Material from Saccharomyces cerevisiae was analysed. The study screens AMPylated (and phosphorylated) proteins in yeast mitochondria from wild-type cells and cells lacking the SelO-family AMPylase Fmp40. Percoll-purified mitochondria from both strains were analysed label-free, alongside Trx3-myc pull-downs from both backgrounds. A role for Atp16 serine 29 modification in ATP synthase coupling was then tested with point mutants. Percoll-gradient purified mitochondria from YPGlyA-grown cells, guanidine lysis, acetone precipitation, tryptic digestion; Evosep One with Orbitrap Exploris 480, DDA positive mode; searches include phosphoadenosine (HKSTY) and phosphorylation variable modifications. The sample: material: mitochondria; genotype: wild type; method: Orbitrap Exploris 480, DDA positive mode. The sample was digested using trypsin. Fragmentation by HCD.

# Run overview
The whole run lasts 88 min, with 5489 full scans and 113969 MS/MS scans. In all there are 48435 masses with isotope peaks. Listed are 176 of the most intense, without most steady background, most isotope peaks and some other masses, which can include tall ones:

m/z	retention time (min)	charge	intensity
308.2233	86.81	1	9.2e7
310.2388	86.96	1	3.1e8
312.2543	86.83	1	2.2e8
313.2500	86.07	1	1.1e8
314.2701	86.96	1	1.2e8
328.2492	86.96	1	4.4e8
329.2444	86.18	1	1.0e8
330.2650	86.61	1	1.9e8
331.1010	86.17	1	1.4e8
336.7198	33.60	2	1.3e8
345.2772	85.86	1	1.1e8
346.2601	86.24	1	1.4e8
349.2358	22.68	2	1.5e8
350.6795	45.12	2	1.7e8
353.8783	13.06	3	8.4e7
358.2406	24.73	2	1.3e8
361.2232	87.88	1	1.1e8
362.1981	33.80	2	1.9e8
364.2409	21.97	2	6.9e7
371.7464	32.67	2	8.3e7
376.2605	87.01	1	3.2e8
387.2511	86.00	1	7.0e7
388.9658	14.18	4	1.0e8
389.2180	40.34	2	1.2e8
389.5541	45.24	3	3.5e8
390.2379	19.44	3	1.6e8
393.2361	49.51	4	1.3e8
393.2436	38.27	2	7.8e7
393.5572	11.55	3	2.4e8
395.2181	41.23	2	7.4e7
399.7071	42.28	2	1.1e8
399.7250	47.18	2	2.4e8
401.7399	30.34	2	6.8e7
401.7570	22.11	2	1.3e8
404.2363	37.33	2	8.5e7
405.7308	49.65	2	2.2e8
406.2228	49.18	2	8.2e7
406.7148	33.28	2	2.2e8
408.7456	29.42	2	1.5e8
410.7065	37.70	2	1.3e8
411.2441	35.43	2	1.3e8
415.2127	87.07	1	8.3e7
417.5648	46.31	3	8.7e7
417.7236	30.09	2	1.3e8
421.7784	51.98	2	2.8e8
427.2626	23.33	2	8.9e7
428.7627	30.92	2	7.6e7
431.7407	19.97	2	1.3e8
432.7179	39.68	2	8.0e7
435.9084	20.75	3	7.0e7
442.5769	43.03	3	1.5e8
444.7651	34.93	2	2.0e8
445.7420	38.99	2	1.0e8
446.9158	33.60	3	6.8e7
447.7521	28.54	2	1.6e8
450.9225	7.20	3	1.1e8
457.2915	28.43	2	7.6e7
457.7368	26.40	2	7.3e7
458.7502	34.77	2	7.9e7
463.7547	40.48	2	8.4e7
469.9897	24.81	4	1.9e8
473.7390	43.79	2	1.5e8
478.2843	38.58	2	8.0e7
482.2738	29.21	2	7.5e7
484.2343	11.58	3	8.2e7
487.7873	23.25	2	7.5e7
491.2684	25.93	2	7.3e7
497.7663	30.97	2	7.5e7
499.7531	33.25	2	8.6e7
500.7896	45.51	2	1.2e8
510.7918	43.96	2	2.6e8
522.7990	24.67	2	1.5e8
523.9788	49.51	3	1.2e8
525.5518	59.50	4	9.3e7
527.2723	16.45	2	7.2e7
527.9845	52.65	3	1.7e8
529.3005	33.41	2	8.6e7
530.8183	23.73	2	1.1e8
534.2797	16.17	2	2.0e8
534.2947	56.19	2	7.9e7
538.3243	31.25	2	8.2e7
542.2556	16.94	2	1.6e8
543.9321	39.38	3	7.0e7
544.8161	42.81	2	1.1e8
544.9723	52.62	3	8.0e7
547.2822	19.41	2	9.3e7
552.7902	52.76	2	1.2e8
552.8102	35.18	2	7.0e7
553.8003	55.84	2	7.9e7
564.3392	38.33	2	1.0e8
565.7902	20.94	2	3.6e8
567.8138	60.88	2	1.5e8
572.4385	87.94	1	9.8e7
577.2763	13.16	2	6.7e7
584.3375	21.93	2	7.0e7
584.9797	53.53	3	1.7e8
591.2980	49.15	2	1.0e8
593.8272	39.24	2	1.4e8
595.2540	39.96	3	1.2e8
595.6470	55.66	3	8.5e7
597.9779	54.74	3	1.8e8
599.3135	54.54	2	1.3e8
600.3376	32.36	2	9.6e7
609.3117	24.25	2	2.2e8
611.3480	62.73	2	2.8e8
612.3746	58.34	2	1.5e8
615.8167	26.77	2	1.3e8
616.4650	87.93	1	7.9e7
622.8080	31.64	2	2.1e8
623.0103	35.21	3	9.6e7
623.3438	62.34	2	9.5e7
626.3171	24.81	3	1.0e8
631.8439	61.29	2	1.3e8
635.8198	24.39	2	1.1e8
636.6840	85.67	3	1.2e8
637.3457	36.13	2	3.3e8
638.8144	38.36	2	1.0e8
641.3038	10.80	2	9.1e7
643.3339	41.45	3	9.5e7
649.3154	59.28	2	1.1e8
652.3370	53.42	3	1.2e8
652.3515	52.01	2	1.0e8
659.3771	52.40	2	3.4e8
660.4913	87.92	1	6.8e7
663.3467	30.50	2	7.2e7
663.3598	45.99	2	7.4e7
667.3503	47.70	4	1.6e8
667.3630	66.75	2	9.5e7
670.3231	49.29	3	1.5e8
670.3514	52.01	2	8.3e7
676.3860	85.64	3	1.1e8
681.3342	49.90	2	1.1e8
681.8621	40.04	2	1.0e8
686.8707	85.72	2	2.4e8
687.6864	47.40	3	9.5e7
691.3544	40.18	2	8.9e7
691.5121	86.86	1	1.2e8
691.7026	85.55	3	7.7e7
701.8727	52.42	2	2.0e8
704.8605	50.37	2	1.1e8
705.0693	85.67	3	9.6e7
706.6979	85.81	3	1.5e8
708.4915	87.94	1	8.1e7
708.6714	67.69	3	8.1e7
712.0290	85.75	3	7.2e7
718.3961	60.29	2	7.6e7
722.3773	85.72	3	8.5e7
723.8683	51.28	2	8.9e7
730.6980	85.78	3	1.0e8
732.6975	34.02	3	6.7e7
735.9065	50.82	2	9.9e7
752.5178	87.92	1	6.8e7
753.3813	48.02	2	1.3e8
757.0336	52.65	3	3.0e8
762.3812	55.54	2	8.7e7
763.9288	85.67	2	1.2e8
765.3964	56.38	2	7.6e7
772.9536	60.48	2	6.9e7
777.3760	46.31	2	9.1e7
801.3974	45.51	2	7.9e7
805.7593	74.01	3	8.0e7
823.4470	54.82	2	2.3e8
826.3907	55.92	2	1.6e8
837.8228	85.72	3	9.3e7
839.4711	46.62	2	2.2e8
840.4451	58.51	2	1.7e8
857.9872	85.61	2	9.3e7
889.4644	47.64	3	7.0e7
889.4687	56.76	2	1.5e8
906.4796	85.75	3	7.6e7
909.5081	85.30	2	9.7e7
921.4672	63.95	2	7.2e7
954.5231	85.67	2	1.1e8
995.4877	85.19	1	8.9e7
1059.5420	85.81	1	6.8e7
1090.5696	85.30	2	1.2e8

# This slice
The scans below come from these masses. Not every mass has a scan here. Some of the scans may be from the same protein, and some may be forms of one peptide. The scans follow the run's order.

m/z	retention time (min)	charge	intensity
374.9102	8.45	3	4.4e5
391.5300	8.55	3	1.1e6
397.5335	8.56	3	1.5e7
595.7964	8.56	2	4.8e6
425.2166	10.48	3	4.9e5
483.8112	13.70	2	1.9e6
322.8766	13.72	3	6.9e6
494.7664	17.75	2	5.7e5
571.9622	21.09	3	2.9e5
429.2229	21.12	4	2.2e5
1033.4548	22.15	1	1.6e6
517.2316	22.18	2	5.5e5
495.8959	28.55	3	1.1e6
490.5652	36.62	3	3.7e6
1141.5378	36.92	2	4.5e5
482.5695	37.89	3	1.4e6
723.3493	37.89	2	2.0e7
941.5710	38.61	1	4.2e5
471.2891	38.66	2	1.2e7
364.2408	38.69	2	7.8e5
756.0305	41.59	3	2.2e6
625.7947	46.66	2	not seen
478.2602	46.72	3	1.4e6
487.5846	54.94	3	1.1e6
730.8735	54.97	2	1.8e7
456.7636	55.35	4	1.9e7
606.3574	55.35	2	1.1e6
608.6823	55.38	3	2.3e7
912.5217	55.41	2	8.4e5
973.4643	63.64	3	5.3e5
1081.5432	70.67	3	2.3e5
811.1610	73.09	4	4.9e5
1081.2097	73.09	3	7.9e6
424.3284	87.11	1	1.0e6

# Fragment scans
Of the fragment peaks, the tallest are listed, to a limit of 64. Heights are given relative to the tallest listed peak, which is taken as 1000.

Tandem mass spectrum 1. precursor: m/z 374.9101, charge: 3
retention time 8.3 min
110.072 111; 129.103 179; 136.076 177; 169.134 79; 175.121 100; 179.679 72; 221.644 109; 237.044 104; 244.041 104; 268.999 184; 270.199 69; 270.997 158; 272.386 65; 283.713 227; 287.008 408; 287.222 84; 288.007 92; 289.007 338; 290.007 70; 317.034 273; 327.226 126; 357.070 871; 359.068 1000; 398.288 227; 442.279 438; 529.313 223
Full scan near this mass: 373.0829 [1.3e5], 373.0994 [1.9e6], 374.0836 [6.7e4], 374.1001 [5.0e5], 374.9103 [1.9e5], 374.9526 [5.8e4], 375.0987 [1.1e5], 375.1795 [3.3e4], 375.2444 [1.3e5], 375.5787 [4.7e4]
Ion assignments:
mz,ion
175.121,y1
442.279,y4
221.644,y4(2+)
529.313,y5
270.199,b2
398.288,b3
Top candidate: RLKPVSPGLR
Confidence: 90%
Also possible: none in contention
From: Large ribosomal subunit protein uL2m (RML2, P32611)

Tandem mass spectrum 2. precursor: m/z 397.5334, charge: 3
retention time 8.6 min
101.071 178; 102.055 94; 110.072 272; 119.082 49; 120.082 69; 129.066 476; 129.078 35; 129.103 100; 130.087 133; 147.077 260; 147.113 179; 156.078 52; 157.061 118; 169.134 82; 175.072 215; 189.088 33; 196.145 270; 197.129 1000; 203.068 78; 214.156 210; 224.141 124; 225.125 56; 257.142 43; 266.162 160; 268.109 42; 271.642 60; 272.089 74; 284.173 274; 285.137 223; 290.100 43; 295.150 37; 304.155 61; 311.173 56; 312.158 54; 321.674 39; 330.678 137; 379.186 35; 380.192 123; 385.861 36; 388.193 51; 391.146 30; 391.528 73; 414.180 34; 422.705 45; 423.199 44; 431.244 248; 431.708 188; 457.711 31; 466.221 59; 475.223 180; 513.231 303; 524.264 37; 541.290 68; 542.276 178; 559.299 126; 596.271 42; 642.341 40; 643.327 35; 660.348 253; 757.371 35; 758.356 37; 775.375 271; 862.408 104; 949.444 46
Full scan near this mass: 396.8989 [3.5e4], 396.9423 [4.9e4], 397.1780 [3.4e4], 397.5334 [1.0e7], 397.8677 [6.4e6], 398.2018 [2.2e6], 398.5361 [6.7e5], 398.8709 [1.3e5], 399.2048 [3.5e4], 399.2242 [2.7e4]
Ion assignments:
mz,ion
147.113,y1
284.173,y2
431.244,y3
559.299,y4
660.348,y5
330.678,y5(2+)
775.375,y6
388.193,y6(2+)
862.408,y7
431.708,y7(2+)
949.444,y8
475.223,y8(2+)
129.103,y1-18
130.087,y1-17
266.162,y2-18
541.290,y4-18
542.276,y4-17
271.642,y4-17(2+)
642.341,y5-18
643.327,y5-17
321.674,y5-18(2+)
757.371,y6-18
758.356,y6-17
379.186,y6-18(2+)
422.705,y7-18(2+)
466.221,y8-18(2+)
224.141,b2-18
225.125,b2-17
311.173,b3-18
312.158,b3-17
513.231,b5-18
101.071,a1
214.156,a2
391.528,p-18(3+)
147.077,int. SS-28
157.061,int. SS-18
175.072,int. SS
203.068,int. SD
257.142,int. FH-28
272.089,int. SSD-18
285.137,int. FH
290.100,int. SSD
391.146,int. SSDT
110.072,imm(H)
120.082,imm(F)
Top candidate: QISSDTQFHK
Confidence: 99%
Also possible: none in contention
From: Acyl carrier protein, mitochondrial (ACP1, P32463)

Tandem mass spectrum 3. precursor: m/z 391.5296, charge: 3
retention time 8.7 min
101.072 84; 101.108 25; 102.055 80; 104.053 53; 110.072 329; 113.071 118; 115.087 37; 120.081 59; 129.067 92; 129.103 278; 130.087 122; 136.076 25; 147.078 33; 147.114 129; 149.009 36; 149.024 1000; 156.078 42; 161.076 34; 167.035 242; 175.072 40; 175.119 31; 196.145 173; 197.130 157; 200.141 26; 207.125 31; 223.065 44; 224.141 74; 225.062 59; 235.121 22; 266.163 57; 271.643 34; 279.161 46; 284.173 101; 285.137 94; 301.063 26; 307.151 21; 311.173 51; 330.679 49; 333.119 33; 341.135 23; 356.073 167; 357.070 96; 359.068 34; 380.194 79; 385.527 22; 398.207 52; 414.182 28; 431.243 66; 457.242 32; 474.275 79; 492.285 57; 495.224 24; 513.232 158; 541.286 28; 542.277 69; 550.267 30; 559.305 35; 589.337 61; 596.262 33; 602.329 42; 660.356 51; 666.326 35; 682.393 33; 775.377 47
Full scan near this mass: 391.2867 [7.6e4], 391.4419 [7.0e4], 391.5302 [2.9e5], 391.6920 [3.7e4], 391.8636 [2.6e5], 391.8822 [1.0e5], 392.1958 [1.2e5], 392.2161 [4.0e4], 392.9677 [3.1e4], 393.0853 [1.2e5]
Ion assignments:
mz,ion
147.114,y1
284.173,y2
431.243,y3
559.305,y4
660.356,y5
330.679,y5(2+)
775.377,y6
398.207,b4
513.232,b5
129.103,y1-18
130.087,y1-17
266.163,y2-18
542.277,y4-17
271.643,y4-17(2+)
224.141,b2-18
311.173,b3-18
380.194,b4-18
495.224,b5-18
101.072,a1
385.527,p-18(3+)
101.108,imm(K)
110.072,imm(H)
120.081,imm(F)
Top candidate: QISS[Dehydrated]DTQFHK
Confidence: 40%
Also possible: QIS[Dehydrated]SDTQFHK 40%
The fragments leave the site open.
From: Acyl carrier protein, mitochondrial (ACP1, P32463)

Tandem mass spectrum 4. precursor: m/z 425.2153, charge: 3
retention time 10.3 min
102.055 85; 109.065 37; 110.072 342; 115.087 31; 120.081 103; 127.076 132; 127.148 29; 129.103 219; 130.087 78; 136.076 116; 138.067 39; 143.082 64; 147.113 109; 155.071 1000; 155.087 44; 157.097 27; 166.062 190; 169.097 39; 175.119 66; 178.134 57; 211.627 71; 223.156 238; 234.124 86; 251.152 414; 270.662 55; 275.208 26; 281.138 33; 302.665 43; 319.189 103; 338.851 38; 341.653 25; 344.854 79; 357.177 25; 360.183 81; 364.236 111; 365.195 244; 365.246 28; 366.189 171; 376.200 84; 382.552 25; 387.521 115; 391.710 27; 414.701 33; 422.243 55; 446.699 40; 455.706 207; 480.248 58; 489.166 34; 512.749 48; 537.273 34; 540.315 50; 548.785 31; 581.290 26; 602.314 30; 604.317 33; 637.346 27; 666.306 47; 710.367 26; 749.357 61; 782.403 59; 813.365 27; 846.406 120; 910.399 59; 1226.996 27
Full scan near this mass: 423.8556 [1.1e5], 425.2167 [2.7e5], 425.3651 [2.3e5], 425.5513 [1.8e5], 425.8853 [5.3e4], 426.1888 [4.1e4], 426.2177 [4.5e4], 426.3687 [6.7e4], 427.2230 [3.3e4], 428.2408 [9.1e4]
Ion assignments:
mz,ion
147.113,y1
275.208,y2
422.243,y3
211.627,y3(2+)
537.273,y4
666.306,y5
910.399,y7
455.706,y7(2+)
387.521,y9(3+)
251.152,b2
364.236,b3
129.103,y1-18
130.087,y1-17
602.314,y5-64
846.406,y7-64
446.699,y7-18(2+)
360.183,b6-18(2+)
223.156,a2
489.166,int. PM[Oxidation]ED
102.055,imm(E)
110.072,imm(H)
Top candidate: IHLPM[Oxidation]EDM[Oxidation]KK
Confidence: 99%
Also possible: none in contention
From: Small ribosomal subunit protein uS8m (MRPS8, Q03799)

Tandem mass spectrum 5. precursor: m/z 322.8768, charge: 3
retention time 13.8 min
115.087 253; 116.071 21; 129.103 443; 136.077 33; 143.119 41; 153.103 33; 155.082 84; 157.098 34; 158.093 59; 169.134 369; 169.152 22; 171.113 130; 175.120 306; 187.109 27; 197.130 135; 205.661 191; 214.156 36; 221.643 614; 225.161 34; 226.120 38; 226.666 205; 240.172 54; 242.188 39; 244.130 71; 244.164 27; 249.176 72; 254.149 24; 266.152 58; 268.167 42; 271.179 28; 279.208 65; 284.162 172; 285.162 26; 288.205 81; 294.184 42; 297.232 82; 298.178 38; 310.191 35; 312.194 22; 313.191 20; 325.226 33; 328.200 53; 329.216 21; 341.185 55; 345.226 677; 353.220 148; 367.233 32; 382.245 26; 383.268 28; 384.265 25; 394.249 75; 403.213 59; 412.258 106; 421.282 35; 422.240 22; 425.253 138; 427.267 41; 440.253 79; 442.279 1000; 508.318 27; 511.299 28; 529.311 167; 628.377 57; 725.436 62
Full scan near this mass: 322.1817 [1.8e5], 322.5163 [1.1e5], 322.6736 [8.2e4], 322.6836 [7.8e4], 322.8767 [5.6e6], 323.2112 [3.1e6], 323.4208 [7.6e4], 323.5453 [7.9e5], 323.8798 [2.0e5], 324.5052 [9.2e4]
Against scan 1, the neutral mass is about 156.10 Da lighter. Recurring here: scan 1's y1, y4, y4(2+) and y5. Moved by the same mass: scan 1's b3 to 242.188 (b2 here).
Ion assignments:
mz,ion
175.120,y1
288.205,y2
345.226,y3
442.279,y4
221.643,y4(2+)
529.311,y5
628.377,y6
725.436,y7
427.267,y8(2+)
242.188,b2
158.093,y1-17
271.179,y2-17
328.200,y3-17
425.253,y4-17
511.299,y5-18
225.161,b2-17
421.282,b4-17
508.318,b5-17
143.119,int. GL-28
155.082,int. PG
169.134,int. PV-28
171.113,int. GL
187.109,int. VS
197.130,int. PV
266.152,int. PVS-18
268.167,int. PGL
284.162,int. PVS
325.226,int. KPV
341.185,int. VSPG
412.258,int. KPVS
Top candidate: LKPVSPGLR
Confidence: 99%
Also possible: none in contention
From: Large ribosomal subunit protein uL2m (RML2, P32611)

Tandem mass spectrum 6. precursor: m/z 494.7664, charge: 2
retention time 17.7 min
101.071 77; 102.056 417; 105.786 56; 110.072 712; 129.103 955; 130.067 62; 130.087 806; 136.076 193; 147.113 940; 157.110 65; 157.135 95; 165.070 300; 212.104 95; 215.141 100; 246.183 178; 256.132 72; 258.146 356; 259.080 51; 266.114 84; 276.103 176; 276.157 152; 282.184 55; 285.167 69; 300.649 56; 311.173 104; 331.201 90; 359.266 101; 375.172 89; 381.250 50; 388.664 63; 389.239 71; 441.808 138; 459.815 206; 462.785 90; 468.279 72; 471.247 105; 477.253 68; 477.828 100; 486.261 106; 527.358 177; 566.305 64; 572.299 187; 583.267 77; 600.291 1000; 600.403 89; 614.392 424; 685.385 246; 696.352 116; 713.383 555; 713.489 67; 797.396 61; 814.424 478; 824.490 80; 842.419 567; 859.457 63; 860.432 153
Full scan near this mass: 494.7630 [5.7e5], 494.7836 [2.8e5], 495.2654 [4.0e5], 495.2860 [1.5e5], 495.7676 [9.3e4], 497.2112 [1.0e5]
Ion assignments:
mz,ion
147.113,y1
276.157,y2
389.239,y3
285.167,b2
471.247,b3
600.291,b4
300.649,b4(2+)
842.419,b6
129.103,y1-18
130.087,y1-17
258.146,y2-18
583.267,b4-17
696.352,b5-17
572.299,a4
814.424,a6
101.071,imm(Q)
102.056,imm(E)
Top candidate: RQWELEK
Confidence: 99%
Also possible: none in contention
From: Glycerol-3-phosphate dehydrogenase, mitochondrial (GUT2, P32191)

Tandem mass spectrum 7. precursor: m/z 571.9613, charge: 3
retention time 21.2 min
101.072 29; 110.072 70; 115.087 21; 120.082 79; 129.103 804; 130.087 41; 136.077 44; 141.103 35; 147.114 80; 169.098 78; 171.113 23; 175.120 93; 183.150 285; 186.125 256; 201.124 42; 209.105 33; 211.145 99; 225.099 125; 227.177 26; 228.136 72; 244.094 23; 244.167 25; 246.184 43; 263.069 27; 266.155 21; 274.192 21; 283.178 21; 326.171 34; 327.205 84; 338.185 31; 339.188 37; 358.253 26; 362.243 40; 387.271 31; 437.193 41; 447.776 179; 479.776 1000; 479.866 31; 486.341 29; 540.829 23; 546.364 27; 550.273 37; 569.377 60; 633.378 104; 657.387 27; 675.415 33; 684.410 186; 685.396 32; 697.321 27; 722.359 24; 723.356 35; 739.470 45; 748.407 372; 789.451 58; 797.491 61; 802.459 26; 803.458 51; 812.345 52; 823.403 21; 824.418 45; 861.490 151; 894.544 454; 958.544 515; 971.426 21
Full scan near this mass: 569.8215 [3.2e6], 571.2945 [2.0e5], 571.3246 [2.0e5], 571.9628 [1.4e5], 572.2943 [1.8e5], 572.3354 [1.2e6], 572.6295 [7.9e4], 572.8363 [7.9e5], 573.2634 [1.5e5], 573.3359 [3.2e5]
Ion assignments:
mz,ion
147.114,y1
362.243,y3
546.364,y5
675.415,y6
789.451,y7
209.105,b2
437.193,b4
550.273,b5
697.321,b6
812.345,b7
129.103,y1-18
130.087,y1-17
110.072,imm(H)
Top candidate: AHNNIM[Oxidation]DINEAISKK
Confidence: 90%
Also possible: none in contention
From: Small ribosomal subunit protein uS8m (MRPS8, Q03799)

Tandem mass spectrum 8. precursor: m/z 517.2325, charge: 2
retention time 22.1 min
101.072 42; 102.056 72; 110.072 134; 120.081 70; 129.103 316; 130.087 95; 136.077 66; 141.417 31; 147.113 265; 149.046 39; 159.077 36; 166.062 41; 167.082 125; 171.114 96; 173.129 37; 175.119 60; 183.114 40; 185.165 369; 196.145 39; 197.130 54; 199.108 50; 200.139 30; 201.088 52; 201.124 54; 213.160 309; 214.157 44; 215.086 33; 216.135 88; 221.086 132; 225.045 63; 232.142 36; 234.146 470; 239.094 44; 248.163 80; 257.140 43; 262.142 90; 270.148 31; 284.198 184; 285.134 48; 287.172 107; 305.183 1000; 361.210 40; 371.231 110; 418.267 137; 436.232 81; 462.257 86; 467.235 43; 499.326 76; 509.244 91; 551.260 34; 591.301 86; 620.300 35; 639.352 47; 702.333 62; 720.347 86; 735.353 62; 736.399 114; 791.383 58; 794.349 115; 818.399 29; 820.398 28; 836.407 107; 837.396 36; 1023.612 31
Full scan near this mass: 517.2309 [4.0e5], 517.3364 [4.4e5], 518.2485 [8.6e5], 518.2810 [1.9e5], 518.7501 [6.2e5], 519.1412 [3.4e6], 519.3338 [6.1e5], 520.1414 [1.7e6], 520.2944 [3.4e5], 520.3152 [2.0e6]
Ion assignments:
mz,ion
147.113,y1
262.142,y2
361.210,y3
462.257,y4
591.301,y5
720.347,y6
791.383,y7
129.103,y1-18
130.087,y1-17
702.333,y6-18
215.086,a2
101.072,imm(Q)
102.056,imm(E)
Top candidate: [Gln->pyro-Glu]-QMAEETVDK
Confidence: 90%
Also possible: none in contention
From: Glycerol-3-phosphate dehydrogenase, mitochondrial (GUT2, P32191)

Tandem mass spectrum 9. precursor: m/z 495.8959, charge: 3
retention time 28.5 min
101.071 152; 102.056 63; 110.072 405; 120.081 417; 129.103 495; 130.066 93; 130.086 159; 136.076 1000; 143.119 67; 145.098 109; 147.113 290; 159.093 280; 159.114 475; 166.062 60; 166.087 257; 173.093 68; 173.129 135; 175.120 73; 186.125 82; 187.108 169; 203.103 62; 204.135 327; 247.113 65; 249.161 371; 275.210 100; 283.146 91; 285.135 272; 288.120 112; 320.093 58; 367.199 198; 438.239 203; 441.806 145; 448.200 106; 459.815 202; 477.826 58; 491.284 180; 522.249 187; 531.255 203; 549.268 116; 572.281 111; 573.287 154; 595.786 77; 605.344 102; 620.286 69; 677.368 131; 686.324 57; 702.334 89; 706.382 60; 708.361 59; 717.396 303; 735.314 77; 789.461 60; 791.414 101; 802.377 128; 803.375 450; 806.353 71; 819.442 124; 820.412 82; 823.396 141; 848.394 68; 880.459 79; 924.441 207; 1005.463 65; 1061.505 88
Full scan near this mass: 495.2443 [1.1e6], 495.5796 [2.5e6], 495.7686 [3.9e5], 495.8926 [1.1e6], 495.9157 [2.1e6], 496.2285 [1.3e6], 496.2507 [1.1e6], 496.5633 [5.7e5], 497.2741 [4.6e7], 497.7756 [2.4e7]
Ion assignments:
mz,ion
147.113,y1
275.210,y2
491.284,y4
677.368,y5
791.414,y6
620.286,y10(2+)
247.113,b2
129.103,y1-18
130.086,y1-17
102.056,imm(E)
120.081,imm(F)
159.093,imm(W)
Top candidate: VM[Oxidation]GDEFNWSEKK
Confidence: 99%
Also possible: none in contention
From: Glycerol-3-phosphate dehydrogenase, mitochondrial (GUT2, P32191)

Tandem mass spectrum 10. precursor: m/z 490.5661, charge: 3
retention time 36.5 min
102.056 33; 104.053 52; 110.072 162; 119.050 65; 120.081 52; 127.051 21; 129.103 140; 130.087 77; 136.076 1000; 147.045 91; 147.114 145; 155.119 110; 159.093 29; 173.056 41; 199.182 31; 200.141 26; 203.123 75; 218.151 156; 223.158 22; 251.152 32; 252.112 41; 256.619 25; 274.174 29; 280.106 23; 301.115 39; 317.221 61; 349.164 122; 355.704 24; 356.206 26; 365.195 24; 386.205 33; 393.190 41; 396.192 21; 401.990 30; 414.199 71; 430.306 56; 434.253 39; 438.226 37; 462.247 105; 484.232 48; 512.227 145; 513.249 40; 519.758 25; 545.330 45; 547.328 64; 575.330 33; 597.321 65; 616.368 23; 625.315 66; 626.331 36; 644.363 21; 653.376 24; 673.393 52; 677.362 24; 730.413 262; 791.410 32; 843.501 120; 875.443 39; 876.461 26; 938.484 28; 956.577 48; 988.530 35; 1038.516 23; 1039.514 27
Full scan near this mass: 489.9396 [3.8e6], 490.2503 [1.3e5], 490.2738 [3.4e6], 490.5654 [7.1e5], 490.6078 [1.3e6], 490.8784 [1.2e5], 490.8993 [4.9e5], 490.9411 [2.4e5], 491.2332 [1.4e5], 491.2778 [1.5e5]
Compared with scan 9, the neutral mass is about 15.99 Da lighter. Shared peaks include that scan's y1, y5 and y6.
Ion assignments:
mz,ion
147.114,y1
677.362,y5
791.410,y6
938.484,y7
129.103,y1-18
130.087,y1-17
203.123,a2
102.056,imm(E)
104.053,imm(M)
120.081,imm(F)
159.093,imm(W)
Top candidate: VMGDEFNWSEKK
Confidence: 90%
Also possible: none in contention
From: Glycerol-3-phosphate dehydrogenase, mitochondrial (GUT2, P32191)
Probably co-isolated: YPNHLIGGADLVAK [z=3] - y2 218.151, y3 317.221, b4 512.227, y5 545.330, y6 616.368, y8 730.413, y10 956.577

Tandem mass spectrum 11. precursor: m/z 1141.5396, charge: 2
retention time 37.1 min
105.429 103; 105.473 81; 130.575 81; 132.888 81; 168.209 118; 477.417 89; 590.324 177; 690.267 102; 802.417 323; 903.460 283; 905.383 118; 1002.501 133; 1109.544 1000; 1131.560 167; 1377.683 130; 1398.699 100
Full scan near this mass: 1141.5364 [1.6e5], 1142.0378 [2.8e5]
Ion assignments:
mz,ion
590.324,y5
802.417,y7
903.460,y8
1131.560,y10
1377.683,y12
905.383,b9
1109.544,p-64(2+)
Top candidate: GSTM[Oxidation]GPDKDFVEVTPDNISTR
Confidence: 90%
Also possible: none in contention
From: Small ribosomal subunit protein uS8m (MRPS8, Q03799)

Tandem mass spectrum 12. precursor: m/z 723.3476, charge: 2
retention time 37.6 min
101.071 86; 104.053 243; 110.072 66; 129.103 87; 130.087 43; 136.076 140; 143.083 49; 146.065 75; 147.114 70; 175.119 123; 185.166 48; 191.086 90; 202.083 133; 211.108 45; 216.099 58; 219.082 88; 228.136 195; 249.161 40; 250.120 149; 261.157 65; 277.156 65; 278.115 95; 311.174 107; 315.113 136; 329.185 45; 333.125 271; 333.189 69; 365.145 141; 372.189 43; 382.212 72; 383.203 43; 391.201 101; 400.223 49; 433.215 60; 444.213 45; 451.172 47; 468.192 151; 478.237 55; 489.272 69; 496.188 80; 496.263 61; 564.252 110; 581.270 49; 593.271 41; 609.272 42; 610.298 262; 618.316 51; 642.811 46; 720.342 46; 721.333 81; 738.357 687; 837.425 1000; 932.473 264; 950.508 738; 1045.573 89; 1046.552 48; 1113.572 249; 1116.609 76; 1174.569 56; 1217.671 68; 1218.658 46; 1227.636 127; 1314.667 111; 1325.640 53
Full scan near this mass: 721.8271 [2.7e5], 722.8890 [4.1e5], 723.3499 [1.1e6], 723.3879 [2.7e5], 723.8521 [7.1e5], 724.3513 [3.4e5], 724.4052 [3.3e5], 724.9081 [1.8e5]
Ion assignments:
mz,ion
175.119,y1
333.189,y3
610.298,y5
738.357,y6
837.425,y7
950.508,y8
1113.572,y9
219.082,b2
333.125,b3
496.188,b4
609.272,b5
478.237,y4-18
593.271,y5-17
720.342,y6-18
721.333,y6-17
315.113,b3-18
191.086,a2
468.192,a4
202.083,int. SN
228.136,int. VQ
249.161,int. YL-28
250.120,int. NY-28
277.156,int. YL
278.115,int. NY
365.145,int. SNY
391.201,int. NYL
101.071,imm(Q)
104.053,imm(M)
136.076,imm(Y)
Top candidate: MSNYLVQNYGTR
Confidence: 99%
Also possible: none in contention
From: Glycerol-3-phosphate dehydrogenase, mitochondrial (GUT2, P32191)

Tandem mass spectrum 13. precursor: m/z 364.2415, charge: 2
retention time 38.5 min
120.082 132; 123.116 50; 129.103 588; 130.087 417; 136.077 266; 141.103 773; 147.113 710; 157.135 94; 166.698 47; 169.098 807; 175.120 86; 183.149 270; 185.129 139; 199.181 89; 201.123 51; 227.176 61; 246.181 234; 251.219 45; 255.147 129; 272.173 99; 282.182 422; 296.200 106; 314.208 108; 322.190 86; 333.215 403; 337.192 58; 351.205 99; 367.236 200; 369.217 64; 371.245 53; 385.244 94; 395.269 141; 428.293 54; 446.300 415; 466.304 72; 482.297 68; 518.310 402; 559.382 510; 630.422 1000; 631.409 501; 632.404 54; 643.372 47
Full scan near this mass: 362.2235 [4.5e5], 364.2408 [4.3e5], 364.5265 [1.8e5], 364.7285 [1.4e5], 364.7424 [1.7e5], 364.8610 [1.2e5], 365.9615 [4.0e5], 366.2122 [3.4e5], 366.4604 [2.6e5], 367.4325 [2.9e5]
Ion assignments:
mz,ion
147.113,y1
246.181,y2
333.215,y3
446.300,y4
559.382,y5
630.422,y6
169.098,b2
282.182,b3
395.269,b4
482.297,b5
129.103,y1-18
130.087,y1-17
428.293,y4-18
141.103,a2
157.135,int. AI-28
185.129,int. AI
199.181,int. IL-28
201.123,int. LS
227.176,int. IL
296.200,int. ILS-18
314.208,int. ILS
385.244,int. AILS
Top candidate: PAILSVK
Confidence: 99%
Also possible: none in contention
From: Large ribosomal subunit protein uL2m (RML2, P32611)

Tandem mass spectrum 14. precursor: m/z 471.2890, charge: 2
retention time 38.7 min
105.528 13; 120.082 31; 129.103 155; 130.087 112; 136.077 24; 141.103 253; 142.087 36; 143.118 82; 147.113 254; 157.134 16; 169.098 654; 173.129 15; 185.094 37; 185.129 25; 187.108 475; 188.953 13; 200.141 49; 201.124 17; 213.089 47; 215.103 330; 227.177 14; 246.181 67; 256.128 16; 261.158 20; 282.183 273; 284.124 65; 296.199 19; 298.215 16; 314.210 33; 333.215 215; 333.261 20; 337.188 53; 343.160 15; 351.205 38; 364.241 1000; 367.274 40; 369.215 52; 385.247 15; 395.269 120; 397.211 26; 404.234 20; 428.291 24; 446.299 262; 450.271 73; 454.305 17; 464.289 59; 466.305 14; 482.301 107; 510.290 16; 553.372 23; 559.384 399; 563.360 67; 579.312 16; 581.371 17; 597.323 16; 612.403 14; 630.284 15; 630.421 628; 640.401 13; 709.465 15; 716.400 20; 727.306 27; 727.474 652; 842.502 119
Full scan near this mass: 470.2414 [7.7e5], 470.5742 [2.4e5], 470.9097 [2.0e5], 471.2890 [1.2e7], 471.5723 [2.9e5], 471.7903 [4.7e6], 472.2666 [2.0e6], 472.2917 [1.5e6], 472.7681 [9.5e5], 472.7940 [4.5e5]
Compared with scan 13, this peptide measures about 214.10 Da heavier. The two peak together, so the shorter may have broken off the longer in the ion source. Recurring here: scan 13's y1, y2, y3, y4, y5 and y6.
Ion assignments:
mz,ion
147.113,y1
246.181,y2
333.215,y3
446.299,y4
559.384,y5
630.421,y6
727.474,y7
364.241,y7(2+)
842.502,y8
215.103,b2
129.103,y1-18
130.087,y1-17
428.291,y4-18
709.465,y7-18
187.108,a2
141.103,int. PA-28
157.134,int. AI-28
169.098,int. PA
173.129,int. LS-28
185.094,int. DP-28
185.129,int. AI
201.124,int. LS
213.089,int. DP
227.177,int. IL
282.183,int. PAI
284.124,int. DPA
296.199,int. ILS-18
298.215,int. AIL
314.210,int. ILS
385.247,int. AILS
395.269,int. PAIL
397.211,int. DPAI
482.301,int. PAILS
581.371,int. PAILSV
Top candidate: VDPAILSVK
Confidence: 99%
Also possible: none in contention
From: Large ribosomal subunit protein uL2m (RML2, P32611)

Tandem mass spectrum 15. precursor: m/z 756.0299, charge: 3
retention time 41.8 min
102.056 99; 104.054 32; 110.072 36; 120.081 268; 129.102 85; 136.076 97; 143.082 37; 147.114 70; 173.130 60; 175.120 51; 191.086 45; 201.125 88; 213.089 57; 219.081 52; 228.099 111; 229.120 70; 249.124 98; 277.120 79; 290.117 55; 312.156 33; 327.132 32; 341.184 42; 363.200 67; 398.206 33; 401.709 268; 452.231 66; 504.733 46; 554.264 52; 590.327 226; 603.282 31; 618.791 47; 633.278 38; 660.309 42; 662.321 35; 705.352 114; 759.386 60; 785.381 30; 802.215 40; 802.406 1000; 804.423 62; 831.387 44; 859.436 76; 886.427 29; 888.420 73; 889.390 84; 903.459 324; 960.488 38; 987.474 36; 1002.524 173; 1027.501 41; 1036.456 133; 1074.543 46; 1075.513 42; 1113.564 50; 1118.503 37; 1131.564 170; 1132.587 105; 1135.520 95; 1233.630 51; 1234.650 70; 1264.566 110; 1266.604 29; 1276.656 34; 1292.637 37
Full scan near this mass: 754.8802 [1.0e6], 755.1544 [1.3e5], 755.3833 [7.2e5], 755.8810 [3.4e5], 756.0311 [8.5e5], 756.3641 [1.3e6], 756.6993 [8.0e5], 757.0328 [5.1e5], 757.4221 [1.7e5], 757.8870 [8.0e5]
Against scan 11, this peptide measures about 16.00 Da lighter. Shared peaks include scan 11's y5, y7, y8 and y10.
Ion assignments:
mz,ion
175.120,y1
363.200,y3
590.327,y5
705.352,y6
802.406,y7
401.709,y7(2+)
903.459,y8
452.231,y8(2+)
1002.524,y9
1131.564,y10
1036.456,b10
1135.520,b11
1264.566,b12
785.381,y7-17
886.427,y8-17
1113.564,y10-18
859.436,y15-18(2+)
228.099,b3-18
1118.503,b11-17
173.130,int. VT-28
201.125,int. VT
213.089,int. PD
229.120,int. VE
290.117,int. TMG
327.132,int. PDN
341.184,int. PDK
398.206,int. GPDK
603.282,int. PDKDF
102.056,imm(E)
104.054,imm(M)
120.081,imm(F)
Top candidate: GSTMGPDKDFVEVTPDNISTR
Confidence: 90%
Also possible: none in contention
From: Small ribosomal subunit protein uS8m (MRPS8, Q03799)

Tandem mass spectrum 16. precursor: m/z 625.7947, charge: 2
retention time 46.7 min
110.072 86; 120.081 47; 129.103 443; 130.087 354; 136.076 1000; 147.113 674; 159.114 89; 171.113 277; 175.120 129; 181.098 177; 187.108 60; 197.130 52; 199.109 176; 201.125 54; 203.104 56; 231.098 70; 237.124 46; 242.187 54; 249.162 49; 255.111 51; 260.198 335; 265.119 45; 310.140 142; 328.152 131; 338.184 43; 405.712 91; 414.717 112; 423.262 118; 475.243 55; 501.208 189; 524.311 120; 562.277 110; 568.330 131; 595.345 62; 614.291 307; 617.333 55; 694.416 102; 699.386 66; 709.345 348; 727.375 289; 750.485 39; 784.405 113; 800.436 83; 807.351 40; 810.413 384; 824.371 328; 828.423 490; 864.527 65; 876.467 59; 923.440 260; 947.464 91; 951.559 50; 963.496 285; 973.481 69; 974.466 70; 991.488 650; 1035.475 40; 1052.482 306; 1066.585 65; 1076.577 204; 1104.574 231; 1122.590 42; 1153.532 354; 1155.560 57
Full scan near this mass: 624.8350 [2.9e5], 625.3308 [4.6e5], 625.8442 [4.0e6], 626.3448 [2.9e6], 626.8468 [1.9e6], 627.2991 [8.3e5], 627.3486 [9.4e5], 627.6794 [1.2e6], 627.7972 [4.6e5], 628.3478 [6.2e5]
Ion assignments:
mz,ion
175.120,y1
338.184,y2
475.243,y3
562.277,y4
709.345,y5
824.371,y6
923.440,y7
1052.482,y8
1153.532,y9
199.109,b2
328.152,b3
807.351,y6-17
181.098,b2-18
310.140,b3-18
171.113,a2
110.072,imm(H)
120.081,imm(F)
136.076,imm(Y)
Top candidate: PTEVDFSHYR
Confidence: 99%
Also possible: none in contention
From: ATP synthase subunit d, mitochondrial (ATP7, P30902)

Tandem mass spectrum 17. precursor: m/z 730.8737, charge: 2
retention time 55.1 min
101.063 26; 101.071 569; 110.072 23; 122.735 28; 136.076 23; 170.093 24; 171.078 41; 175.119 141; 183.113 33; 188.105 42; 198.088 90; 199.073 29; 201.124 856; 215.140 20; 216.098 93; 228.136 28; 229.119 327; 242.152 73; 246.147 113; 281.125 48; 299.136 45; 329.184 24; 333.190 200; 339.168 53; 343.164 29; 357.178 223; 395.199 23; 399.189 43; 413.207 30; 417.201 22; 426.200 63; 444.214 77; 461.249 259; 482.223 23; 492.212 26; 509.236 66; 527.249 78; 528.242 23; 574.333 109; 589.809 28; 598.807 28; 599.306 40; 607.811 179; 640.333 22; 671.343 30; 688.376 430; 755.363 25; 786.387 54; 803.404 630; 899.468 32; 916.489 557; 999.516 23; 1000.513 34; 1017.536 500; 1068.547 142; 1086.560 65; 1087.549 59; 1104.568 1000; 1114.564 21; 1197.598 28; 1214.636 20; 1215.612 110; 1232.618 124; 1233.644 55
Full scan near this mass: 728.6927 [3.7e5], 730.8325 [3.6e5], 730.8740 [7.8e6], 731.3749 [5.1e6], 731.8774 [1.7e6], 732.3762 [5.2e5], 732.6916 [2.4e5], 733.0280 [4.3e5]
Ion assignments:
mz,ion
175.119,y1
333.190,y3
461.249,y4
574.333,y5
688.376,y6
803.404,y7
916.489,y8
1017.536,y9
1104.568,y10
1232.618,y11
229.119,b2
357.178,b3
444.214,b4
671.343,y6-17
899.468,y8-17
1086.560,y10-18
1087.549,y10-17
1215.612,y11-17
607.811,y11-18(2+)
339.168,b3-18
426.200,b4-18
527.249,b5-18
640.333,b6-18
755.363,b7-18
201.124,a2
329.184,a3
188.105,int. QS-28
198.088,int. QS-18
215.140,int. TL
216.098,int. QS
228.136,int. NI
242.152,int. LQ
343.164,int. LDN
417.201,int. STLD
101.071,imm(Q)
Top candidate: DLQSTLDNIQSAR
Confidence: 99%
Also possible: none in contention
From: ATP synthase subunit d, mitochondrial (ATP7, P30902)

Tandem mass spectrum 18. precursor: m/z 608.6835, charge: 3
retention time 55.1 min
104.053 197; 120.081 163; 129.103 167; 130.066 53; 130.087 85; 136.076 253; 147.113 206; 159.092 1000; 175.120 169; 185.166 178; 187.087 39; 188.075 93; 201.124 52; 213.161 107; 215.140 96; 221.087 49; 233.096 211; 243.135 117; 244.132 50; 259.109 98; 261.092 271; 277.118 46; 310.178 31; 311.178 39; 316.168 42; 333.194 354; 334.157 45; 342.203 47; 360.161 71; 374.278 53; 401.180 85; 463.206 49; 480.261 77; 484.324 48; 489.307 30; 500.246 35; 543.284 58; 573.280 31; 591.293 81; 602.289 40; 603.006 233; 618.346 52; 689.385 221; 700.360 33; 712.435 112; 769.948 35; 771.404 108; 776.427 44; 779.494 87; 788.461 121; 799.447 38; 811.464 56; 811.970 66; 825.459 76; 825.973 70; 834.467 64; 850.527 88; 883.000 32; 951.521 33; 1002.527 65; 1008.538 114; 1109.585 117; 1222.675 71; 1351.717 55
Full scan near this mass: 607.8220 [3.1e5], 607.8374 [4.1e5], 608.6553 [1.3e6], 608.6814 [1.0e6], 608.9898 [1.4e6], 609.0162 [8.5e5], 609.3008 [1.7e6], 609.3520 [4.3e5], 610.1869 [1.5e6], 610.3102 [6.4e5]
Ion assignments:
mz,ion
175.120,y1
484.324,y4
712.435,y13(2+)
769.948,y14(2+)
834.467,y15(2+)
401.180,b3
500.246,b4
700.360,b6
771.404,b7
825.459,b15(2+)
779.494,y7-17
850.527,y8-17
603.006,p-17(3+)
159.092,imm(W)
Top candidate: REDVLSAWAGVRPLVR
Confidence: 99%
Also possible: none in contention
From: Glycerol-3-phosphate dehydrogenase, mitochondrial (GUT2, P32191)
Probably co-isolated: MEVIELTGYVAEDKVK [z=3] - y1 147.113, b2 261.092, b3 360.161, y3 374.278, y4 489.307, b5 602.289, y5 618.346, y6 689.385, y8 951.521, y9 1008.538, y10 1109.585, y11 1222.675, y12 1351.717

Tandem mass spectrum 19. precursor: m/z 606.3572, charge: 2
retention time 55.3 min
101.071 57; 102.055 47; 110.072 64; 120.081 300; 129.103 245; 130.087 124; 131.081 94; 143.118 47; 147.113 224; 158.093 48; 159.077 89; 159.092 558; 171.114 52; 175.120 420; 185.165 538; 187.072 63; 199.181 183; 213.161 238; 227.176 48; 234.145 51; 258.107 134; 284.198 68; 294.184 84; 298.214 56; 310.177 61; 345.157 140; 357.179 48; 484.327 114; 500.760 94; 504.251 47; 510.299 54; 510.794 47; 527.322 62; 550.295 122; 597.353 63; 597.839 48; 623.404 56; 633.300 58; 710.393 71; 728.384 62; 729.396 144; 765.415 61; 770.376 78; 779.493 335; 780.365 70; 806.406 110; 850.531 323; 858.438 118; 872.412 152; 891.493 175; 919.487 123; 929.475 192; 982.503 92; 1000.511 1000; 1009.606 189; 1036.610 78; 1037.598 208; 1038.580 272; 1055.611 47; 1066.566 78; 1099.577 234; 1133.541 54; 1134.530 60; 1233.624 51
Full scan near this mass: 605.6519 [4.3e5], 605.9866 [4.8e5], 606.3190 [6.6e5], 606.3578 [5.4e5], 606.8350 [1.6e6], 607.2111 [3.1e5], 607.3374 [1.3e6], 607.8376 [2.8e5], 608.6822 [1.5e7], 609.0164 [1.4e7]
Compared with scan 18, the neutral mass is about 612.33 Da lighter. The two peak together, so the shorter may have broken off the longer in the ion source. Recurring here: that scan's y1 and y4. Shifted by that mass: that scan's b7 to 159.077 (b2 here).
Ion assignments:
mz,ion
175.120,y1
484.327,y4
527.322,y9(2+)
159.077,b2
345.157,b3
728.384,b7
1037.598,b10
158.093,y1-17
623.404,y5-17
779.493,y7-17
850.531,y8-17
1036.610,y9-17
510.299,b10-18(2+)
131.081,a2
597.353,p-18(2+)
597.839,p-17(2+)
159.092,imm(W)
Top candidate: SAWAGVRPLVR
Confidence: 70%
Also possible: none in contention
From: Glycerol-3-phosphate dehydrogenase, mitochondrial (GUT2, P32191), if the peptide is right

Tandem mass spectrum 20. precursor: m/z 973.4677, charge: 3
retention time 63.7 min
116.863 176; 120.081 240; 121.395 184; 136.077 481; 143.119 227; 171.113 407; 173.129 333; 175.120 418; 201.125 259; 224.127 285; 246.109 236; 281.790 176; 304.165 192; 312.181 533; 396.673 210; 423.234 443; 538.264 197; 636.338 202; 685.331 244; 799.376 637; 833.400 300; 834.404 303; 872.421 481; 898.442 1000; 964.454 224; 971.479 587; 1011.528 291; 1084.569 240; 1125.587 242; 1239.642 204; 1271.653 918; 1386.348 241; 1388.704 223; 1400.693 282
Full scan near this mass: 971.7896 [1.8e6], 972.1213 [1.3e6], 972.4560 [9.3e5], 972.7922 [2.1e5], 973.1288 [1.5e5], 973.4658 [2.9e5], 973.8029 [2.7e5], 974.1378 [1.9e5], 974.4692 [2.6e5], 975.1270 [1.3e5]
Ion assignments:
mz,ion
175.120,y1
423.234,y3
538.264,y4
685.331,y5
799.376,y6
898.442,y7
1011.528,y8
1125.587,y9
201.125,b2
872.421,b8
971.479,b9
1084.569,b10
173.129,a2
120.081,imm(F)
136.077,imm(Y)
Top candidate: SLADKENNVIYSSEENNLVNFDTFR
Confidence: 99%
Also possible: none in contention
From: Glycerol-3-phosphate dehydrogenase, mitochondrial (GUT2, P32191)

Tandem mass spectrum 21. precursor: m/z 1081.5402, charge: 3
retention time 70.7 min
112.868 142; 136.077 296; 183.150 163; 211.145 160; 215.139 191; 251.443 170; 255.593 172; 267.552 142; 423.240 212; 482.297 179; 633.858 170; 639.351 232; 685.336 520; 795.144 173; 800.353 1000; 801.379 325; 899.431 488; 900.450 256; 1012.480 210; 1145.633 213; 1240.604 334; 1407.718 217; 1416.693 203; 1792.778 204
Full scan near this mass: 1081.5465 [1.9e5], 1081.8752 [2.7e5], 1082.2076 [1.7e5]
Ion assignments:
mz,ion
423.240,y3
685.336,y5
800.353,y6
899.431,y7
1240.604,y10
1416.693,y24(2+)
211.145,b2
639.351,b12-17(2+)
183.150,a2
482.297,int. PLSLA
136.077,imm(Y)
Top candidate: LPLSLADKENNVIYSSEENNLVN[Deamidated]FDTFR
Confidence: 90%
Also possible: none in contention
From: Glycerol-3-phosphate dehydrogenase, mitochondrial (GUT2, P32191)

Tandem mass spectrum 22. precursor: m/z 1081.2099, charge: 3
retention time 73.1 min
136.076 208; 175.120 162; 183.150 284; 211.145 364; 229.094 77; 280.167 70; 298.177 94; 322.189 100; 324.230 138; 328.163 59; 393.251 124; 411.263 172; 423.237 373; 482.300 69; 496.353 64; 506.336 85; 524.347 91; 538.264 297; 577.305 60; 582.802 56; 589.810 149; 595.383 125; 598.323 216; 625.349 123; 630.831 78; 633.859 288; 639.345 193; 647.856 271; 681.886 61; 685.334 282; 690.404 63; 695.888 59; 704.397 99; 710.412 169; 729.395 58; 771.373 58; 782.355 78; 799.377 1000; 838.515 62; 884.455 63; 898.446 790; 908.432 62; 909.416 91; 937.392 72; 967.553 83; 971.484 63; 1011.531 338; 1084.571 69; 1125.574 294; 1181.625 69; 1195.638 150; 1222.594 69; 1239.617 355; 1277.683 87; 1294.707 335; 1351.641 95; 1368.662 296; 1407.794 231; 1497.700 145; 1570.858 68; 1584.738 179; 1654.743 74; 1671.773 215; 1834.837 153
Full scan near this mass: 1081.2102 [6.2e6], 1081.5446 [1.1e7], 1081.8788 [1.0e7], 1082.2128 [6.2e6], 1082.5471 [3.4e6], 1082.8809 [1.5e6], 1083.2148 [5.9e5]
Relative to scan 21, the neutral mass is about 0.99 Da lighter. Recurring here: scan 21's b2, y3 and y5. Shifted by that mass: that scan's y6 to 799.377, y7 to 898.446, y10 to 1239.617.
Ion assignments:
mz,ion
175.120,y1
322.189,y2
423.237,y3
538.264,y4
685.334,y5
799.377,y6
898.446,y7
1011.531,y8
1125.574,y9
1239.617,y10
1368.662,y11
1497.700,y12
1584.738,y13
1671.773,y14
1834.837,y15
211.145,b2
324.230,b3
411.263,b4
524.347,b5
595.383,b6
710.412,b7
838.515,b8
967.553,b9
1195.638,b11
598.323,b11(2+)
1294.707,b12
647.856,b12(2+)
1407.794,b13
704.397,b13(2+)
1570.858,b14
782.355,y6-17
1222.594,y10-17
1351.641,y11-17
1654.743,y14-17
909.416,y15-17(2+)
393.251,b4-18
506.336,b5-18
589.810,b11-17(2+)
1277.683,b12-17
639.345,b12-17(2+)
695.888,b13-17(2+)
183.150,a2
496.353,a5
229.094,int. NN
280.167,int. PLS-18
298.177,int. PLS
328.163,int. NNV
482.300,int. PLSLA
136.076,imm(Y)
Top candidate: LPLSLADKENNVIYSSEENNLVNFDTFR
Confidence: 99%
Also possible: none in contention
From: Glycerol-3-phosphate dehydrogenase, mitochondrial (GUT2, P32191)

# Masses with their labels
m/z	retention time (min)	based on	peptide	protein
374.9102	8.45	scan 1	RLKPVSPGLR	RML2
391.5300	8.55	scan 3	QISS[Dehydrated]DTQFHK (site uncertain)	ACP1
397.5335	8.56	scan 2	QISSDTQFHK	ACP1
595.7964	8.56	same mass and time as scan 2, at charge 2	QISSDTQFHK	ACP1
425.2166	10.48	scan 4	IHLPM[Oxidation]EDM[Oxidation]KK	MRPS8
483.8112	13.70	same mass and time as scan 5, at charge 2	LKPVSPGLR	RML2
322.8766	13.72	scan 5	LKPVSPGLR	RML2
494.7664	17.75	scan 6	RQWELEK	GUT2
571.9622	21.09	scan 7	AHNNIM[Oxidation]DINEAISKK	MRPS8
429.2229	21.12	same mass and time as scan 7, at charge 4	AHNNIM[Oxidation]DINEAISKK	MRPS8
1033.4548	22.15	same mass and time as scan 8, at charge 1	[Gln->pyro-Glu]-QMAEETVDK	GUT2
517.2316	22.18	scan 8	[Gln->pyro-Glu]-QMAEETVDK	GUT2
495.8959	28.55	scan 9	VM[Oxidation]GDEFNWSEKK	GUT2
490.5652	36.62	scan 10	VMGDEFNWSEKK	GUT2
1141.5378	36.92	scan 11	GSTM[Oxidation]GPDKDFVEVTPDNISTR	MRPS8
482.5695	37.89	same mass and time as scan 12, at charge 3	MSNYLVQNYGTR	GUT2
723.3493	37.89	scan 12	MSNYLVQNYGTR	GUT2
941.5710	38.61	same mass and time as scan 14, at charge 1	VDPAILSVK	RML2
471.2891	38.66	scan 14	VDPAILSVK	RML2
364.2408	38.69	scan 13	PAILSVK	RML2
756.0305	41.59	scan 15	GSTMGPDKDFVEVTPDNISTR	MRPS8
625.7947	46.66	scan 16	PTEVDFSHYR	ATP7
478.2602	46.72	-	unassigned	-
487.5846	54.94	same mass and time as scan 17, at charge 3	DLQSTLDNIQSAR	ATP7
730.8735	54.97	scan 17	DLQSTLDNIQSAR	ATP7
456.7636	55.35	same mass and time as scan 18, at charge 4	REDVLSAWAGVRPLVR	GUT2
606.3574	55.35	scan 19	SAWAGVRPLVR (uncertain)	GUT2, if the peptide is right
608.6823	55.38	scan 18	REDVLSAWAGVRPLVR	GUT2
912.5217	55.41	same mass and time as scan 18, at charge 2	REDVLSAWAGVRPLVR	GUT2
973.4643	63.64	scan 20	SLADKENNVIYSSEENNLVNFDTFR	GUT2
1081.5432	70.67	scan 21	LPLSLADKENNVIYSSEENNLVN[Deamidated]FDTFR	GUT2
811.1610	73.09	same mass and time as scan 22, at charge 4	LPLSLADKENNVIYSSEENNLVNFDTFR	GUT2
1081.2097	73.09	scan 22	LPLSLADKENNVIYSSEENNLVNFDTFR	GUT2
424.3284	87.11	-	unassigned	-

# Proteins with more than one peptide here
- Scans 1, 5, 13 and 14: 4 peptides of Large ribosomal subunit protein uL2m (RML2, P32611). These scans cover residues 95-104 and 225-233 of its 393 residues.
- Scans 4, 7, 11 and 15: 3 peptides of Small ribosomal subunit protein uS8m (MRPS8, Q03799). These scans cover residues 51-71, 99-108 and 131-145 of its 155 residues.
- Scans 6, 8, 9, 10, 12, 18, 20, 21 and 22: 7 peptides of Glycerol-3-phosphate dehydrogenase, mitochondrial (GUT2, P32191). These scans cover residues 408-423, 467-475, 519-530, 546-573 and 621-639 of its 649 residues. Scan 19 may belong here too.
- Scans 16 and 17: 2 peptides of ATP synthase subunit d, mitochondrial (ATP7, P30902). These scans cover residues 51-60 and 117-129 of its 174 residues.